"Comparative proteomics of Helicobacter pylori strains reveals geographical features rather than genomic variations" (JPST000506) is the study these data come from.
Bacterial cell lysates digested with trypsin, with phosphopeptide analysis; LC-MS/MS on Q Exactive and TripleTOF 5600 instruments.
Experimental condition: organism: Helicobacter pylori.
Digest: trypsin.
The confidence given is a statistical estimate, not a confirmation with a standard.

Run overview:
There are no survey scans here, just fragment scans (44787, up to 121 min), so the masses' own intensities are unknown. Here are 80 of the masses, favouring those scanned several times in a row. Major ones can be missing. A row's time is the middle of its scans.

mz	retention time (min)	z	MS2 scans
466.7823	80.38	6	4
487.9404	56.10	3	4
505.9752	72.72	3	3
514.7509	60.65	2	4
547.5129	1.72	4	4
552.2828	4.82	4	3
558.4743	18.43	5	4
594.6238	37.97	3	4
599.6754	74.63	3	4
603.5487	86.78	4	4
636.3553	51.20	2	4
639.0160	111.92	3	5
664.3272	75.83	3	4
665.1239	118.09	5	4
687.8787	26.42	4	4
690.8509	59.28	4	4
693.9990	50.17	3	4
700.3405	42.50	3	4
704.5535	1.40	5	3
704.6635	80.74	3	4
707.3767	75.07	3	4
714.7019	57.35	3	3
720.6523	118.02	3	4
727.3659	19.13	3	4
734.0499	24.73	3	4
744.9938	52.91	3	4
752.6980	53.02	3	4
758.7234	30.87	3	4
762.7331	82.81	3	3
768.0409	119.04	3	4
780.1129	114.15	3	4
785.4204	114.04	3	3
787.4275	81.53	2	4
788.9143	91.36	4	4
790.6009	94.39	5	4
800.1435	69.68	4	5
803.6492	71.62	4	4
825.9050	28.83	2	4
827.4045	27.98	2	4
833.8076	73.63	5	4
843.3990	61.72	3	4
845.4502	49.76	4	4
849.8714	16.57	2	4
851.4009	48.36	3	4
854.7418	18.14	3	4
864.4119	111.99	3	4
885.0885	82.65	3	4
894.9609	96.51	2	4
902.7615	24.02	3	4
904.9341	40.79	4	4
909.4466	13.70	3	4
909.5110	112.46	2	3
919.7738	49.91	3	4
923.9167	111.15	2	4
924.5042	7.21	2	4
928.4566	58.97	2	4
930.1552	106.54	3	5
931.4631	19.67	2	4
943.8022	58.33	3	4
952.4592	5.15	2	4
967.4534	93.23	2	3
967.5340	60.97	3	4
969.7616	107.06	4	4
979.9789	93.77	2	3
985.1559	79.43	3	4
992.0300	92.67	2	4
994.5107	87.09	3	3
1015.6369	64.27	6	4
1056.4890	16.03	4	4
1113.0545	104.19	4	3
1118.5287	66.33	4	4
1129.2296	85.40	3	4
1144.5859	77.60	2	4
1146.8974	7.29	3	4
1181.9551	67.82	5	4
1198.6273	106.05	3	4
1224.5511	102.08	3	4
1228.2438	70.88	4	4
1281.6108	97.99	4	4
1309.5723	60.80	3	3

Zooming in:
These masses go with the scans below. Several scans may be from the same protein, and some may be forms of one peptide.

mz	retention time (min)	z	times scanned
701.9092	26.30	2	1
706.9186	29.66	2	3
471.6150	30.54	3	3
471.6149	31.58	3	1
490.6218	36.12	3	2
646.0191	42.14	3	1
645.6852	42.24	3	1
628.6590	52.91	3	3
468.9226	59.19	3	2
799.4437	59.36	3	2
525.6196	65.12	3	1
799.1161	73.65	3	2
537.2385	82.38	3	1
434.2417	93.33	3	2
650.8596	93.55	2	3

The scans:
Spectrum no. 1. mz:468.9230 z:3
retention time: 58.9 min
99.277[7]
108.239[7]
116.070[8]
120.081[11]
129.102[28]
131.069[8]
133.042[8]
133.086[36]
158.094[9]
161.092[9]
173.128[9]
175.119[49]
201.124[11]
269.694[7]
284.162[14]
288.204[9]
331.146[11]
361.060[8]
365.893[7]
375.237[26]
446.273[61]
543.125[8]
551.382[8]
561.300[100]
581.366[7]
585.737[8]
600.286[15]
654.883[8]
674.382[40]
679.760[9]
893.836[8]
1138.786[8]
Putative IDs:
* TSLVC(cam)GLLDASLR 99%
Protein: Phenylalanine--tRNA ligase beta subunit (pheT, Q9ZKF8)
Ions assigned:
m/z 175.119: y1
m/z 288.204: y2
m/z 375.237: y3
m/z 446.273: y4
m/z 561.300: y5
m/z 674.382: y6
m/z 158.094: y1-NH3
m/z 284.162: b3-H2O
m/z 600.286: b6-H2O
m/z 161.092: a2
m/z 173.128: internal SL-CO
m/z 201.124: internal SL
m/z 331.146: internal C(cam)GL
m/z 133.042: imm C(cam)

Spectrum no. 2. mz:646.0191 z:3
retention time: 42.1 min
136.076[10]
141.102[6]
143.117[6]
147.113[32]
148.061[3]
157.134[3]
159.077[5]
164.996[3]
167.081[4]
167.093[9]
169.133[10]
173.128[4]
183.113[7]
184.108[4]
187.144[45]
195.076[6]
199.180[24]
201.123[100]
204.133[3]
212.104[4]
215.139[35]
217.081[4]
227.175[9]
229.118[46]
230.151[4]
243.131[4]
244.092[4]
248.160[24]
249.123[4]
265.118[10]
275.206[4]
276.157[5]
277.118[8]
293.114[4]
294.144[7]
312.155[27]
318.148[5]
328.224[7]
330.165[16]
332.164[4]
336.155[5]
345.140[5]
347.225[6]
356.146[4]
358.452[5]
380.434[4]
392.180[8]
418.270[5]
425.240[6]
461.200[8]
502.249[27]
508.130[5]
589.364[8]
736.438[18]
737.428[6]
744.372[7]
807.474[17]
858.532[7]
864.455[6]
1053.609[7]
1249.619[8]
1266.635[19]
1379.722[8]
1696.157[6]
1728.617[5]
Putative IDs:
* DLTLIIDENTAFSNIKK via the M+1 peak 99%
Protein: a variant or close relative of Phenylalanine--tRNA ligase beta subunit (pheT, Q9ZKF8)
Ions assigned:
m/z 147.113: y1
m/z 275.206: y2
m/z 589.364: y5
m/z 736.438: y6
m/z 807.474: y7
m/z 1266.635: y11
m/z 1379.722: y12
m/z 229.118: b2
m/z 330.165: b3
m/z 1249.619: y11-NH3
m/z 312.155: b3-H2O
m/z 425.240: b4-H2O
m/z 201.123: a2
m/z 187.144: internal LT-CO
m/z 199.180: internal LI-CO
m/z 215.139: internal LT
m/z 227.175: internal LI
m/z 244.092: internal EN
m/z 328.224: internal LTL
m/z 345.140: internal ENT

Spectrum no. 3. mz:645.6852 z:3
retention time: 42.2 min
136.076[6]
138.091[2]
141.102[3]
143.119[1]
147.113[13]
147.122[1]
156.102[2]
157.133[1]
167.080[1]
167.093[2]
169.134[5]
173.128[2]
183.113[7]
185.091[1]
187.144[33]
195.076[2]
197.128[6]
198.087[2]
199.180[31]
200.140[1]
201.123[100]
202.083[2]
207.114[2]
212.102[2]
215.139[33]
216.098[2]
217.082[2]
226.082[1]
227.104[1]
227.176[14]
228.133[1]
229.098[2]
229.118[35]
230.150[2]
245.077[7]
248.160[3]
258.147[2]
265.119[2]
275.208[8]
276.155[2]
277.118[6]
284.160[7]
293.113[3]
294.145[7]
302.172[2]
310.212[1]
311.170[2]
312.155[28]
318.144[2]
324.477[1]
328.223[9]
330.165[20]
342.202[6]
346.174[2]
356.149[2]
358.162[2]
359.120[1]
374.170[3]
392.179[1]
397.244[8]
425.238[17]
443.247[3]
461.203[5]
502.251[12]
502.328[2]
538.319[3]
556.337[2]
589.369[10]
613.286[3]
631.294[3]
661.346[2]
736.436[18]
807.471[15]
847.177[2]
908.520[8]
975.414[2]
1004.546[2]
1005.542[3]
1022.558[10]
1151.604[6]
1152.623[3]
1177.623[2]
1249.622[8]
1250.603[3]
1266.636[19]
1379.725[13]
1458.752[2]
Putative IDs:
* DLTLIIDENTAFSNIKK 99%
Protein: a variant or close relative of Phenylalanine--tRNA ligase beta subunit (pheT, Q9ZKF8)
Ions assigned:
m/z 147.113: y1
m/z 275.208: y2
m/z 502.328: y4
m/z 589.369: y5
m/z 736.436: y6
m/z 807.471: y7
m/z 908.520: y8
m/z 1022.558: y9
m/z 1151.604: y10
m/z 1266.636: y11
m/z 1379.725: y12
m/z 229.118: b2
m/z 330.165: b3
m/z 443.247: b4
m/z 556.337: b5
m/z 1004.546: y9-H2O
m/z 1005.542: y9-NH3
m/z 1249.622: y11-NH3
m/z 312.155: b3-H2O
m/z 425.238: b4-H2O
m/z 538.319: b5-H2O
m/z 201.123: a2
m/z 302.172: a3
m/z 187.144: internal LT-CO
m/z 197.128: internal LT-H2O
m/z 198.087: internal NT-H2O
m/z 199.180: internal LI-CO
m/z 200.140: internal NI-CO
m/z 202.083: internal SN
m/z 215.139: internal LT
m/z 216.098: internal NT
m/z 217.082: internal DE-CO
m/z 227.176: internal LI
m/z 228.133: internal NI
m/z 245.077: internal DE
m/z 310.212: internal LTL-H2O
m/z 328.223: internal LTL
m/z 342.202: internal IID
m/z 358.162: internal IDE
m/z 359.120: internal DEN
m/z 1152.623: y10 iso1

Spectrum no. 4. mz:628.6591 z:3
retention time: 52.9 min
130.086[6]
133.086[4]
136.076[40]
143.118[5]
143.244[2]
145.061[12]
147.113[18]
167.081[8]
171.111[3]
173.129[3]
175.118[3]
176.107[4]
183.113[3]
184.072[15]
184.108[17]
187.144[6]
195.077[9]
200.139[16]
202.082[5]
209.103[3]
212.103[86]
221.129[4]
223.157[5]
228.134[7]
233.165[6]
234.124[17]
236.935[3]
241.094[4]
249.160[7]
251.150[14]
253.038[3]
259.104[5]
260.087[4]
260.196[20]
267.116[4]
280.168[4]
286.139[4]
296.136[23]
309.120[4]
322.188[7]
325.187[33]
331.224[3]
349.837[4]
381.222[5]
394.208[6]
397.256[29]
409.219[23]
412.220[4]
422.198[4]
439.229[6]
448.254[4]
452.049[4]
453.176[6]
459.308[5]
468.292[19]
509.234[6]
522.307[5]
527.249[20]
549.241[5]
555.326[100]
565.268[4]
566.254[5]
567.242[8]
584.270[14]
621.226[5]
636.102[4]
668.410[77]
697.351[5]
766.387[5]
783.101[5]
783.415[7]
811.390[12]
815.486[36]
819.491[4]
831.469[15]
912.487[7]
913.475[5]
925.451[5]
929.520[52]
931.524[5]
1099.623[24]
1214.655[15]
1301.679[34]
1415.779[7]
Putative IDs:
* GSNPNLSDGLNFLSAHLK 99%
Protein: Phenylalanine--tRNA ligase beta subunit (pheT, Q9ZKF8)
Ions assigned:
m/z 147.113: y1
m/z 260.196: y2
m/z 397.256: y3
m/z 468.292: y4
m/z 555.326: y5
m/z 668.410: y6
m/z 815.486: y7
m/z 929.520: y8
m/z 1099.623: y10
m/z 1214.655: y11
m/z 1301.679: y12
m/z 145.061: b2
m/z 259.104: b3
m/z 130.086: y1-NH3
m/z 912.487: y8-NH3
m/z 241.094: b3-H2O
m/z 453.176: b5-NH3
m/z 565.268: b6-H2O
m/z 566.254: b6-NH3
m/z 143.118: internal GL-CO
m/z 171.111: internal GL
m/z 184.072: internal SN-H2O
m/z 184.108: internal NP-CO
m/z 200.139: internal NL-CO
m/z 202.082: internal SN
m/z 209.103: internal AH
m/z 212.103: internal NP
m/z 223.157: internal HL-CO
m/z 228.134: internal NL
m/z 251.150: internal HL
m/z 260.087: internal SDG
m/z 286.139: internal DGL
m/z 296.136: internal SAH
m/z 322.188: internal AHL
m/z 325.187: internal PNL
m/z 409.219: internal LSAH
m/z 412.220: internal PNLS
m/z 439.229: internal NPNL
m/z 527.249: internal PNLSD
m/z 584.270: internal PNLSDG

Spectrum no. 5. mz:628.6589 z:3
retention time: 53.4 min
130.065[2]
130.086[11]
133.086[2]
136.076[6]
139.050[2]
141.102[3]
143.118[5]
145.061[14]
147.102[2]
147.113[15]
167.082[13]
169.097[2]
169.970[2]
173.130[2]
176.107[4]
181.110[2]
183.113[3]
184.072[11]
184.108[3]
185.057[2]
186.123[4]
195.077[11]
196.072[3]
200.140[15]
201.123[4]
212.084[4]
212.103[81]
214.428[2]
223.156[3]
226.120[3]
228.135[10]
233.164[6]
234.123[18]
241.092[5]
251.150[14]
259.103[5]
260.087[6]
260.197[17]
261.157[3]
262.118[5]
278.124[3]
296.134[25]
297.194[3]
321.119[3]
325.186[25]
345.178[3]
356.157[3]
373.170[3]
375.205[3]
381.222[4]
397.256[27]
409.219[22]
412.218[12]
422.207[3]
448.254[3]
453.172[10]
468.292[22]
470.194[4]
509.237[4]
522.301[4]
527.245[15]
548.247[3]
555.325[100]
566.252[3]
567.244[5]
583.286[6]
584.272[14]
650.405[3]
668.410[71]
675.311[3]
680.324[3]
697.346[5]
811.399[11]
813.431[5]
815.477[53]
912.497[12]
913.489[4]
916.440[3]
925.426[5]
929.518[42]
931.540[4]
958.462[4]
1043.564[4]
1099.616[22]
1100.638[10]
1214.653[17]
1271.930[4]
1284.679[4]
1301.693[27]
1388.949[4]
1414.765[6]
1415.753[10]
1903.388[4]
The same precursor as scan 4. Recurring here: scan 4's y4, y5, y6, y7, y8, y10, y11 and y12.
Putative IDs:
* GSNPNLSDGLNFLSAHLK 99%
Protein: Phenylalanine--tRNA ligase beta subunit (pheT, Q9ZKF8)
Ions assigned:
m/z 147.113: y1
m/z 260.197: y2
m/z 397.256: y3
m/z 468.292: y4
m/z 555.325: y5
m/z 668.410: y6
m/z 815.477: y7
m/z 929.518: y8
m/z 1099.616: y10
m/z 1214.653: y11
m/z 1301.693: y12
m/z 1414.765: y13
m/z 813.431: y15²⁺
m/z 145.061: b2
m/z 259.103: b3
m/z 356.157: b4
m/z 470.194: b5
m/z 583.286: b6
m/z 130.086: y1-NH3
m/z 650.405: y6-H2O
m/z 912.497: y8-NH3
m/z 241.092: b3-H2O
m/z 453.172: b5-NH3
m/z 566.252: b6-NH3
m/z 173.130: internal LS-CO
m/z 183.113: internal LS-H2O
m/z 184.108: internal NP-CO
m/z 200.140: internal NL-CO
m/z 201.123: internal LS
m/z 212.103: internal NP
m/z 223.156: internal HL-CO
m/z 228.135: internal NL
m/z 233.164: internal FL-CO
m/z 234.123: internal NF-CO
m/z 251.150: internal HL
m/z 260.087: internal SDG
m/z 261.157: internal FL
m/z 262.118: internal NF
m/z 278.124: internal SAH-H2O
m/z 296.134: internal SAH
m/z 325.186: internal PNL
m/z 373.170: internal LSDG
m/z 375.205: internal LNF
m/z 409.219: internal LSAH
m/z 412.218: internal PNLS
m/z 527.245: internal PNLSD
m/z 584.272: internal PNLSDG
m/z 913.489: y8-NH3 iso1
m/z 1100.638: y10 iso1
m/z 1415.753: y13 iso1

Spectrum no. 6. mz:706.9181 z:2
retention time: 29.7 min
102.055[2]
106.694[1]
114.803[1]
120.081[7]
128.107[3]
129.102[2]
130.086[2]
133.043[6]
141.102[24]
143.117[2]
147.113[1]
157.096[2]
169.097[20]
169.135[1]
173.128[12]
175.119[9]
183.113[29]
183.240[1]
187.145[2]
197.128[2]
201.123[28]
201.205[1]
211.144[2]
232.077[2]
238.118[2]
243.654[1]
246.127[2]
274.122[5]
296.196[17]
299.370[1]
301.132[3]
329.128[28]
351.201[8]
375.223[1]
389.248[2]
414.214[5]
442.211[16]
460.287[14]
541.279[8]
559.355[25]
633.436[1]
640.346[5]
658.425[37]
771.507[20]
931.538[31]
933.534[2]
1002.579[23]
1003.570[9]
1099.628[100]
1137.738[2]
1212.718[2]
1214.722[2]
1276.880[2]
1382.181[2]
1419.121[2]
Putative IDs:
* VTIPAC(cam)IVVATLR 99%
Protein: UPF0174 protein HP_1588 (HP_1588, O26107) (or a close relative)
Ions assigned:
m/z 175.119: y1
m/z 389.248: y3
m/z 460.287: y4
m/z 559.355: y5
m/z 658.425: y6
m/z 771.507: y7
m/z 931.538: y8
m/z 1002.579: y9
m/z 1099.628: y10
m/z 1212.718: y11
m/z 201.123: b2
m/z 183.113: b2-H2O
m/z 296.196: b3-H2O
m/z 173.128: a2
m/z 141.102: internal PA-CO
m/z 169.097: internal PA
m/z 211.144: internal IP
m/z 232.077: internal AC(cam)
m/z 246.127: internal C(cam)I-CO
m/z 274.122: internal C(cam)I
m/z 329.128: internal PAC(cam)
m/z 442.211: internal IPAC(cam)
m/z 541.279: internal PAC(cam)IV
m/z 640.346: internal PAC(cam)IVV
m/z 133.043: imm C(cam)
m/z 1003.570: y9 iso1

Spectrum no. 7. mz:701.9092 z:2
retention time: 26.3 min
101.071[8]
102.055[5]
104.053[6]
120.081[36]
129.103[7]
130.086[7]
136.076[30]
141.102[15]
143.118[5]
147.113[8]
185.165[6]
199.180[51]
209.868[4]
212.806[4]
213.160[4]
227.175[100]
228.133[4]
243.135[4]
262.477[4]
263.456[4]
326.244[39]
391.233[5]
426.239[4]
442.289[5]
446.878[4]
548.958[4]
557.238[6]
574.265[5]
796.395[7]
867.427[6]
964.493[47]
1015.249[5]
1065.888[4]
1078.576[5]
Putative IDs:
* LIVLPAYQNPFK 99%
Protein: Probable nicotinate-nucleotide adenylyltransferase (nadD, O25895)
Ions assigned:
m/z 147.113: y1
m/z 391.233: y3
m/z 796.395: y6
m/z 867.427: y7
m/z 964.493: y8
m/z 227.175: b2
m/z 326.244: b3
m/z 129.103: y1-H2O
m/z 130.086: y1-NH3
m/z 199.180: a2
m/z 185.165: internal IV-CO
m/z 213.160: internal IV
m/z 574.265: internal PAYQN
m/z 101.071: imm Q
m/z 120.081: imm F
m/z 136.076: imm Y

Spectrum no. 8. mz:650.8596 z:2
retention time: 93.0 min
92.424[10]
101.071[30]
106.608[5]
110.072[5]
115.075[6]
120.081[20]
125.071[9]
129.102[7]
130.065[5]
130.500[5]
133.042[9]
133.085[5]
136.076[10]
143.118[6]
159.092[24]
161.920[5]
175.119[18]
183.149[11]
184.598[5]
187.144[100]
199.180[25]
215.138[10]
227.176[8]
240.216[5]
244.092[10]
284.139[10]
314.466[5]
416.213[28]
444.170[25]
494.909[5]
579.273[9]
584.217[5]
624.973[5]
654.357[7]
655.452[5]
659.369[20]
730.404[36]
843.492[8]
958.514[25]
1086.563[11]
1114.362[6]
Putative IDs:
* TIQDIAEEILR 99%
Protein: Phenylalanine--tRNA ligase beta subunit (pheT, Q9ZKF8)
Ions assigned:
m/z 175.119: y1
m/z 659.369: y5
m/z 730.404: y6
m/z 843.492: y7
m/z 958.514: y8
m/z 1086.563: y9
m/z 215.138: b2
m/z 187.144: a2
m/z 199.180: internal IL-CO
m/z 227.176: internal IL
m/z 244.092: internal QD
m/z 101.071: imm Q

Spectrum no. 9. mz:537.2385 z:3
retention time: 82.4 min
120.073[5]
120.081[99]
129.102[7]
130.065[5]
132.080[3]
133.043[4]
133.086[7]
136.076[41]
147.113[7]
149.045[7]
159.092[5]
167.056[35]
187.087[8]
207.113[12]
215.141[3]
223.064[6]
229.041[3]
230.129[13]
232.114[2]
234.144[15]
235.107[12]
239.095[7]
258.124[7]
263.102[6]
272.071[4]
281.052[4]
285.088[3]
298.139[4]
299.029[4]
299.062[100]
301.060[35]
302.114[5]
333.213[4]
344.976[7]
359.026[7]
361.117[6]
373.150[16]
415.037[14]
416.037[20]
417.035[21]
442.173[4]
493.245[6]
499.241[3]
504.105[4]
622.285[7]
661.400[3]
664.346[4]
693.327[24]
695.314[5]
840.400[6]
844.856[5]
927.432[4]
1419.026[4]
Putative IDs:
* AWDFYSFAEC(cam)VSK 99%
Protein: a variant or close relative of Phenylalanine--tRNA ligase beta subunit (pheT, Q9ZKF8)
Ions assigned:
m/z 147.113: y1
m/z 234.144: y2
m/z 333.213: y3
m/z 493.245: y4
m/z 622.285: y5
m/z 693.327: y6
m/z 840.400: y7
m/z 927.432: y8
m/z 258.124: b2
m/z 373.150: b3
m/z 129.102: y1-H2O
m/z 230.129: a2
m/z 361.117: internal AEC(cam)
m/z 120.081: imm F
m/z 133.043: imm C(cam)
m/z 136.076: imm Y
m/z 159.092: imm W

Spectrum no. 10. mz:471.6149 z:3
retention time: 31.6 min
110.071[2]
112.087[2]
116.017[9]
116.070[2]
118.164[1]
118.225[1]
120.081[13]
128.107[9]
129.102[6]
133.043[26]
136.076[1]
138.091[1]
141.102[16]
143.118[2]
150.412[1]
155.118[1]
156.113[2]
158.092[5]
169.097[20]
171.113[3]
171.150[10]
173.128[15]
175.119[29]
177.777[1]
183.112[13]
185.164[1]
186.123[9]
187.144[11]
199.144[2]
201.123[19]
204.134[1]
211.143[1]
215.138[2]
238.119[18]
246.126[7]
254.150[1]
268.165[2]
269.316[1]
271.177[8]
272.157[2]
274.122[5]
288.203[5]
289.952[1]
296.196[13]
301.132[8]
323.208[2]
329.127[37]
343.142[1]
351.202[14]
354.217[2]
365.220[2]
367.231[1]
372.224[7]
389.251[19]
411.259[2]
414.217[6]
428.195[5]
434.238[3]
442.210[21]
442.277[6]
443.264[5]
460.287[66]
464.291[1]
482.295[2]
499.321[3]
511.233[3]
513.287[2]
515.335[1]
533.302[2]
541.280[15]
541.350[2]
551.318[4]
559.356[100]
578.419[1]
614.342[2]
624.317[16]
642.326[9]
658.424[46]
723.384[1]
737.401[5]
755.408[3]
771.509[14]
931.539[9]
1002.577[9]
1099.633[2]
Same neutral mass as scan 6, in a different charge state, but 2 min later. The peaks in common include that scan's y3, y4, y5, y6, y7, y8, y9 and y10.
Putative IDs:
* VTIPAC(cam)IVVATLR 99%
Protein: UPF0174 protein HP_1588 (HP_1588, O26107) (or a close relative)
Ions assigned:
m/z 175.119: y1
m/z 288.203: y2
m/z 389.251: y3
m/z 460.287: y4
m/z 559.356: y5
m/z 658.424: y6
m/z 771.509: y7
m/z 931.539: y8
m/z 1002.577: y9
m/z 1099.633: y10
m/z 201.123: b2
m/z 411.259: b4
m/z 482.295: b5
m/z 642.326: b6
m/z 755.408: b7
m/z 158.092: y1-NH3
m/z 271.177: y2-NH3
m/z 372.224: y3-NH3
m/z 186.123: y3-H2O²⁺
m/z 442.277: y4-H2O
m/z 443.264: y4-NH3
m/z 541.350: y5-H2O
m/z 183.112: b2-H2O
m/z 296.196: b3-H2O
m/z 464.291: b5-H2O
m/z 624.317: b6-H2O
m/z 737.401: b7-H2O
m/z 173.128: a2
m/z 141.102: internal PA-CO
m/z 143.118: internal VA-CO
m/z 169.097: internal PA
m/z 171.113: internal VA
m/z 171.150: internal VV-CO
m/z 187.144: internal TI-CO
m/z 199.144: internal VV
m/z 211.143: internal IP
m/z 215.138: internal TI
m/z 246.126: internal C(cam)I-CO
m/z 254.150: internal VAT-H2O
m/z 272.157: internal VAT
m/z 274.122: internal C(cam)I
m/z 329.127: internal PAC(cam)
m/z 442.210: internal IPAC(cam)
m/z 541.280: internal PAC(cam)IV
m/z 112.087: imm R-NH3
m/z 133.043: imm C(cam)

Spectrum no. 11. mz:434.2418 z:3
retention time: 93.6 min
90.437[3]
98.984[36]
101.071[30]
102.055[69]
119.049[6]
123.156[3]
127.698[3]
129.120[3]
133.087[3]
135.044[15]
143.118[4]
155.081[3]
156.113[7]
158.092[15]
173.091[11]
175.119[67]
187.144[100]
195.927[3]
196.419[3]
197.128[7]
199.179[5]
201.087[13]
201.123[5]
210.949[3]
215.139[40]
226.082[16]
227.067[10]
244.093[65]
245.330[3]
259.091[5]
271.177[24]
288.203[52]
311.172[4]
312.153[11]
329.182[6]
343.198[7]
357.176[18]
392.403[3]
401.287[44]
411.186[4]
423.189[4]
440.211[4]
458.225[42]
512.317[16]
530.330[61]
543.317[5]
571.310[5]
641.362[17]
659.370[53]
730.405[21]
The same neutral mass as scan 8, at another charge. Shared peaks include that scan's b2, y1, y5 and y6.
Putative IDs:
* TIQDIAEEILR 99%
Protein: Phenylalanine--tRNA ligase beta subunit (pheT, Q9ZKF8)
Ions assigned:
m/z 175.119: y1
m/z 288.203: y2
m/z 401.287: y3
m/z 530.330: y4
m/z 659.370: y5
m/z 730.405: y6
m/z 215.139: b2
m/z 343.198: b3
m/z 458.225: b4
m/z 571.310: b5
m/z 158.092: y1-NH3
m/z 271.177: y2-NH3
m/z 512.317: y4-H2O
m/z 641.362: y5-H2O
m/z 197.128: b2-H2O
m/z 440.211: b4-H2O
m/z 187.144: a2
m/z 543.317: a5
m/z 173.091: internal AE-CO
m/z 201.087: internal AE
m/z 244.093: internal QD
m/z 259.091: internal EE
m/z 357.176: internal IQD
m/z 101.071: imm Q
m/z 102.055: imm E

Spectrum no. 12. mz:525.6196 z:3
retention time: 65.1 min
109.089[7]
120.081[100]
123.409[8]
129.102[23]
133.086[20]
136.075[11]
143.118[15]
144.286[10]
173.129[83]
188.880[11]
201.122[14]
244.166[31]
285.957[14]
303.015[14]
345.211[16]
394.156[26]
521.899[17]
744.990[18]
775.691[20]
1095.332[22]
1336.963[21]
Putative IDs:
* LSVNDLNIFVDTPK 60%
Protein: a variant or close relative of Phenylalanine--tRNA ligase beta subunit (pheT, Q9ZKF8), if the peptide is right
Ions assigned:
m/z 244.166: y2
m/z 345.211: y3
m/z 201.122: b2
m/z 129.102: y1-H2O
m/z 173.129: a2
m/z 120.081: imm F

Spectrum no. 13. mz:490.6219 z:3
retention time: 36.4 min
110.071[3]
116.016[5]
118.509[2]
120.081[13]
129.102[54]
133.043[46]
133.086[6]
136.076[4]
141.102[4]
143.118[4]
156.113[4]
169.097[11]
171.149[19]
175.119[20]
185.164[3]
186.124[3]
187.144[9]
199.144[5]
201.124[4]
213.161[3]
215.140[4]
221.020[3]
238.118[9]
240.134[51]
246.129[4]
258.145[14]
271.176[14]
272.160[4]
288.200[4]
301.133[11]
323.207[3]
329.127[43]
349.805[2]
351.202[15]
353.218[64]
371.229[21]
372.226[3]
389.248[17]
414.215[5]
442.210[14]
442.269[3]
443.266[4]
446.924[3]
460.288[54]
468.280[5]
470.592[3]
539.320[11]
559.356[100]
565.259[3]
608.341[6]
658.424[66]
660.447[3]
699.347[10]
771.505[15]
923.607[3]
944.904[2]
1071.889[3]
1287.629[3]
Relative to scan 10, the neutral mass is about 57.02 Da heavier. Shared peaks include scan 10's y1, y2, y3, y4, y5, y6 and y7. Shifted by that mass: that scan's b2 to 258.145, b4 to 468.280, b5 to 539.320, b6 to 699.347.
Putative IDs:
* (cam)-VTIPAC(cam)IVVATLR 75%
Protein: UPF0174 protein HP_1588 (HP_1588, O26107) (or a close relative), if the peptide is right
Ions assigned:
m/z 175.119: y1
m/z 288.200: y2
m/z 389.248: y3
m/z 460.288: y4
m/z 559.356: y5
m/z 658.424: y6
m/z 771.505: y7
m/z 258.145: b2
m/z 371.229: b3
m/z 468.280: b4
m/z 539.320: b5
m/z 699.347: b6
m/z 271.176: y2-NH3
m/z 372.226: y3-NH3
m/z 186.124: y3-H2O²⁺
m/z 442.269: y4-H2O
m/z 443.266: y4-NH3
m/z 240.134: b2-H2O
m/z 353.218: b3-H2O
m/z 129.102: a1
m/z 141.102: internal PA-CO
m/z 169.097: internal PA
m/z 171.149: internal VV-CO
m/z 185.164: internal IV-CO
m/z 187.144: internal TI-CO
m/z 199.144: internal VV
m/z 213.161: internal IV
m/z 215.140: internal TI
m/z 272.160: internal VAT
m/z 329.127: internal PAC(cam)
m/z 442.210: internal IPAC(cam)
m/z 133.043: imm C(cam)

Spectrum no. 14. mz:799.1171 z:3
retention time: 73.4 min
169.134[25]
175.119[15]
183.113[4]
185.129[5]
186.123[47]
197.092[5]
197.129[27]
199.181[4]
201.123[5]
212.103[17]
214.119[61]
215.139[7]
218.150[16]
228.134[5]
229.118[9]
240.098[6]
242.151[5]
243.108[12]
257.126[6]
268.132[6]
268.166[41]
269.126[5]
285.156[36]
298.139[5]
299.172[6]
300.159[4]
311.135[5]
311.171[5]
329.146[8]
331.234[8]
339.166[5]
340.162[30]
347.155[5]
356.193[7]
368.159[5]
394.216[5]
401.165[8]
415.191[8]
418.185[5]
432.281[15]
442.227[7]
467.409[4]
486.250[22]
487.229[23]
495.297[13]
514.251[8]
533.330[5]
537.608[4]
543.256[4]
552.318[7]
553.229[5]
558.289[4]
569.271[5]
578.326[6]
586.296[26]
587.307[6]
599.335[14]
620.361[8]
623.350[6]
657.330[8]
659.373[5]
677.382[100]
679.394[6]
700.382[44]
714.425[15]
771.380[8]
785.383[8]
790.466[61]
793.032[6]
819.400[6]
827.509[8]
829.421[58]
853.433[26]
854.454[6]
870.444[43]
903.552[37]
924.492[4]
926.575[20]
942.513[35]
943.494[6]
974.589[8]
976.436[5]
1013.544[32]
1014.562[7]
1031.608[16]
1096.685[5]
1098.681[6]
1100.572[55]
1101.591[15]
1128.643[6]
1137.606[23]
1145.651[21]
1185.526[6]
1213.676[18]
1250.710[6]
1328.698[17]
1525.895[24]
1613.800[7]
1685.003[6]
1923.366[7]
Putative IDs:
* NVAPNQFVPVALNGALIGSTTIAK 99%
Protein: a variant or close relative of Phenylalanine--tRNA ligase beta subunit (pheT, Q9ZKF8)
Ions assigned:
m/z 218.150: y2
m/z 331.234: y3
m/z 432.281: y4
m/z 533.330: y5
m/z 620.361: y6
m/z 677.382: y7
m/z 790.466: y8
m/z 903.552: y9
m/z 974.589: y10
m/z 1031.608: y11
m/z 1145.651: y12
m/z 1525.895: y16
m/z 214.119: b2
m/z 285.156: b3
m/z 771.380: b7
m/z 870.444: b8
m/z 1137.606: b11
m/z 201.123: y2-NH3
m/z 659.373: y7-H2O
m/z 197.092: b2-NH3
m/z 268.132: b3-NH3
m/z 186.123: a2
m/z 169.134: internal VP-CO
m/z 185.129: internal AL
m/z 197.129: internal VP
m/z 212.103: internal PN
m/z 215.139: internal TI
m/z 228.134: internal LN
m/z 242.151: internal GAL
m/z 243.108: internal NQ
m/z 268.166: internal VAP
m/z 299.172: internal ALN
m/z 340.162: internal PNQ
m/z 347.155: internal GSTT
m/z 356.193: internal ALNG
m/z 487.229: internal PNQF
m/z 495.297: internal PVALN
m/z 552.318: internal PVALNG
m/z 586.296: internal PNQFV
m/z 587.307: internal PNQFV iso1

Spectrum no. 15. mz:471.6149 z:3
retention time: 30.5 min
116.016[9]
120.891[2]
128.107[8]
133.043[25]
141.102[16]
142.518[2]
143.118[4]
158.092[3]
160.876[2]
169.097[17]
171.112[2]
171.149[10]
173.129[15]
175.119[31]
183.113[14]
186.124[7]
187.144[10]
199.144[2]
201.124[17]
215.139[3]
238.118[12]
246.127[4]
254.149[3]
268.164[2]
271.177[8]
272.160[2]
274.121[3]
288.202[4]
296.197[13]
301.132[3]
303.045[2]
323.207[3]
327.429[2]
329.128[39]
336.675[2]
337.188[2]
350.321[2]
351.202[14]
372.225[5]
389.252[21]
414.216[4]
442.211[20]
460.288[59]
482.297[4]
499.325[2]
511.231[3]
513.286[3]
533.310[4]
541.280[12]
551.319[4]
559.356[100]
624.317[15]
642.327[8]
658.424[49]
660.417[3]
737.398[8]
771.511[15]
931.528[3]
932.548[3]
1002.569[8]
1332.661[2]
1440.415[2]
The same precursor as scan 10. Recurring here: scan 10's y2, y3, y4, y5, y6, y7, y8 and y9.
Putative IDs:
* VTIPAC(cam)IVVATLR 99%
Protein: UPF0174 protein HP_1588 (HP_1588, O26107) (or a close relative)
Ions assigned:
m/z 175.119: y1
m/z 288.202: y2
m/z 389.252: y3
m/z 460.288: y4
m/z 559.356: y5
m/z 658.424: y6
m/z 771.511: y7
m/z 931.528: y8
m/z 1002.569: y9
m/z 201.124: b2
m/z 482.297: b5
m/z 642.327: b6
m/z 158.092: y1-NH3
m/z 271.177: y2-NH3
m/z 372.225: y3-NH3
m/z 186.124: y3-H2O²⁺
m/z 183.113: b2-H2O
m/z 296.197: b3-H2O
m/z 624.317: b6-H2O
m/z 737.398: b7-H2O
m/z 173.129: a2
m/z 141.102: internal PA-CO
m/z 143.118: internal VA-CO
m/z 169.097: internal PA
m/z 171.112: internal VA
m/z 171.149: internal VV-CO
m/z 187.144: internal TI-CO
m/z 199.144: internal VV
m/z 215.139: internal TI
m/z 246.127: internal C(cam)I-CO
m/z 254.149: internal VAT-H2O
m/z 272.160: internal VAT
m/z 274.121: internal C(cam)I
m/z 329.128: internal PAC(cam)
m/z 442.211: internal IPAC(cam)
m/z 541.280: internal PAC(cam)IV
m/z 133.043: imm C(cam)

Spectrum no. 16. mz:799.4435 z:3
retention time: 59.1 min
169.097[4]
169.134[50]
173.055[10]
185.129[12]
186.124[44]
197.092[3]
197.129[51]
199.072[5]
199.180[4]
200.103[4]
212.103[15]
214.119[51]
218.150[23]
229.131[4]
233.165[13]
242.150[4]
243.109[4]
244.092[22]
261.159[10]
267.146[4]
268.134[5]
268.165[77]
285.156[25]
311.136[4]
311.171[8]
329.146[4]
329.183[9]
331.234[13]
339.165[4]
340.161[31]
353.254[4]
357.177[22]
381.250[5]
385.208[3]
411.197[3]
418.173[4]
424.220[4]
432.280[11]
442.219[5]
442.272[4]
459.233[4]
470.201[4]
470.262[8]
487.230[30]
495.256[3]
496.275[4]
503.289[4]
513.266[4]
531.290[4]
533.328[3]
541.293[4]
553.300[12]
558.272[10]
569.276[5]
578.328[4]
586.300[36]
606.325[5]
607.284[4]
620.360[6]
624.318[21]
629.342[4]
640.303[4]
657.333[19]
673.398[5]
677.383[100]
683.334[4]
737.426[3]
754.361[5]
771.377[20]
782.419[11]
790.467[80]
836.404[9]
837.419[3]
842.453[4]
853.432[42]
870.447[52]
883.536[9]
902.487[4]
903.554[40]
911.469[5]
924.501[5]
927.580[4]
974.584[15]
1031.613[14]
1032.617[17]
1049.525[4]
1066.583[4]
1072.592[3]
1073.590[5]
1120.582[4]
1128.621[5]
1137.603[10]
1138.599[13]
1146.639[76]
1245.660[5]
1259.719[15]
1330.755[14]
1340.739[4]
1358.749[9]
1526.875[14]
Compared with scan 14, this peptide measures about 0.98 Da heavier. Recurring here: scan 14's y4, y5, y6, y7, y8, y9, y10 and y11. Shifted by that mass: that scan's y12 to 1146.639, y16 to 1526.875.
Putative IDs:
* NVAPNQFVPVALN(deam)GALIGSTTIAK 99%
Protein: a variant or close relative of Phenylalanine--tRNA ligase beta subunit (pheT, Q9ZKF8)
Ions assigned:
m/z 218.150: y2
m/z 331.234: y3
m/z 432.280: y4
m/z 533.328: y5
m/z 620.360: y6
m/z 677.383: y7
m/z 790.467: y8
m/z 903.554: y9
m/z 974.584: y10
m/z 1031.613: y11
m/z 1146.639: y12
m/z 1259.719: y13
m/z 1330.755: y14
m/z 1526.875: y16
m/z 214.119: b2
m/z 285.156: b3
m/z 624.318: b6
m/z 771.377: b7
m/z 870.447: b8
m/z 1137.603: b11
m/z 1128.621: y12-H2O
m/z 197.092: b2-NH3
m/z 267.146: b3-H2O
m/z 607.284: b6-NH3
m/z 754.361: b7-NH3
m/z 853.432: b8-NH3
m/z 1120.582: b11-NH3
m/z 186.124: a2
m/z 842.453: a8
m/z 169.097: internal AP
m/z 169.134: internal VP-CO
m/z 173.055: internal N(deam)G
m/z 185.129: internal AL
m/z 197.129: internal VP
m/z 212.103: internal PN
m/z 242.150: internal GAL
m/z 243.109: internal NQ
m/z 244.092: internal N(deam)GA
m/z 268.165: internal VAP
m/z 340.161: internal PNQ
m/z 357.177: internal ALN(deam)G
m/z 381.250: internal PVAL
m/z 411.197: internal APNQ
m/z 487.230: internal PNQF
m/z 496.275: internal PVALN(deam)
m/z 553.300: internal PVALN(deam)G
m/z 586.300: internal PNQFV
m/z 1032.617: y11 iso1
m/z 1138.599: b11 iso1

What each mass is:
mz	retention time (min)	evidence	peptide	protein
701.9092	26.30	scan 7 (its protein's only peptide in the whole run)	LIVLPAYQNPFK	nadD (rests on one peptide)
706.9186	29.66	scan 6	VTIPAC(cam)IVVATLR	HP_1588 (or a close relative)
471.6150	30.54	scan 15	VTIPAC(cam)IVVATLR	HP_1588 (or a close relative)
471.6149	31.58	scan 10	VTIPAC(cam)IVVATLR	HP_1588 (or a close relative)
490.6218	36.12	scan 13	(cam)-VTIPAC(cam)IVVATLR (uncertain)	HP_1588 (or a close relative), if the peptide is right
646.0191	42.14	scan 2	DLTLIIDENTAFSNIKK via the M+1 peak	a variant or close relative of pheT
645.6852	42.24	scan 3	DLTLIIDENTAFSNIKK	a variant or close relative of pheT
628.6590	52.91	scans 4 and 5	GSNPNLSDGLNFLSAHLK	pheT
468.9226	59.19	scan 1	TSLVC(cam)GLLDASLR	pheT
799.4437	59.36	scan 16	NVAPNQFVPVALN(deam)GALIGSTTIAK	a variant or close relative of pheT
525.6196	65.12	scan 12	LSVNDLNIFVDTPK (uncertain)	a variant or close relative of pheT, if the peptide is right
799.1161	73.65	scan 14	NVAPNQFVPVALNGALIGSTTIAK	a variant or close relative of pheT
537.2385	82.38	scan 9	AWDFYSFAEC(cam)VSK	a variant or close relative of pheT
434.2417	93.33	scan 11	TIQDIAEEILR	pheT
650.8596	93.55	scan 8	TIQDIAEEILR	pheT

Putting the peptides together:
- Scans 1, 2, 3, 4, 5, 8, 9, 11, 14 and 16: 6 peptides of Phenylalanine--tRNA ligase beta subunit (pheT, Q9ZKF8) or of its close relatives. Scan 12 may belong here too.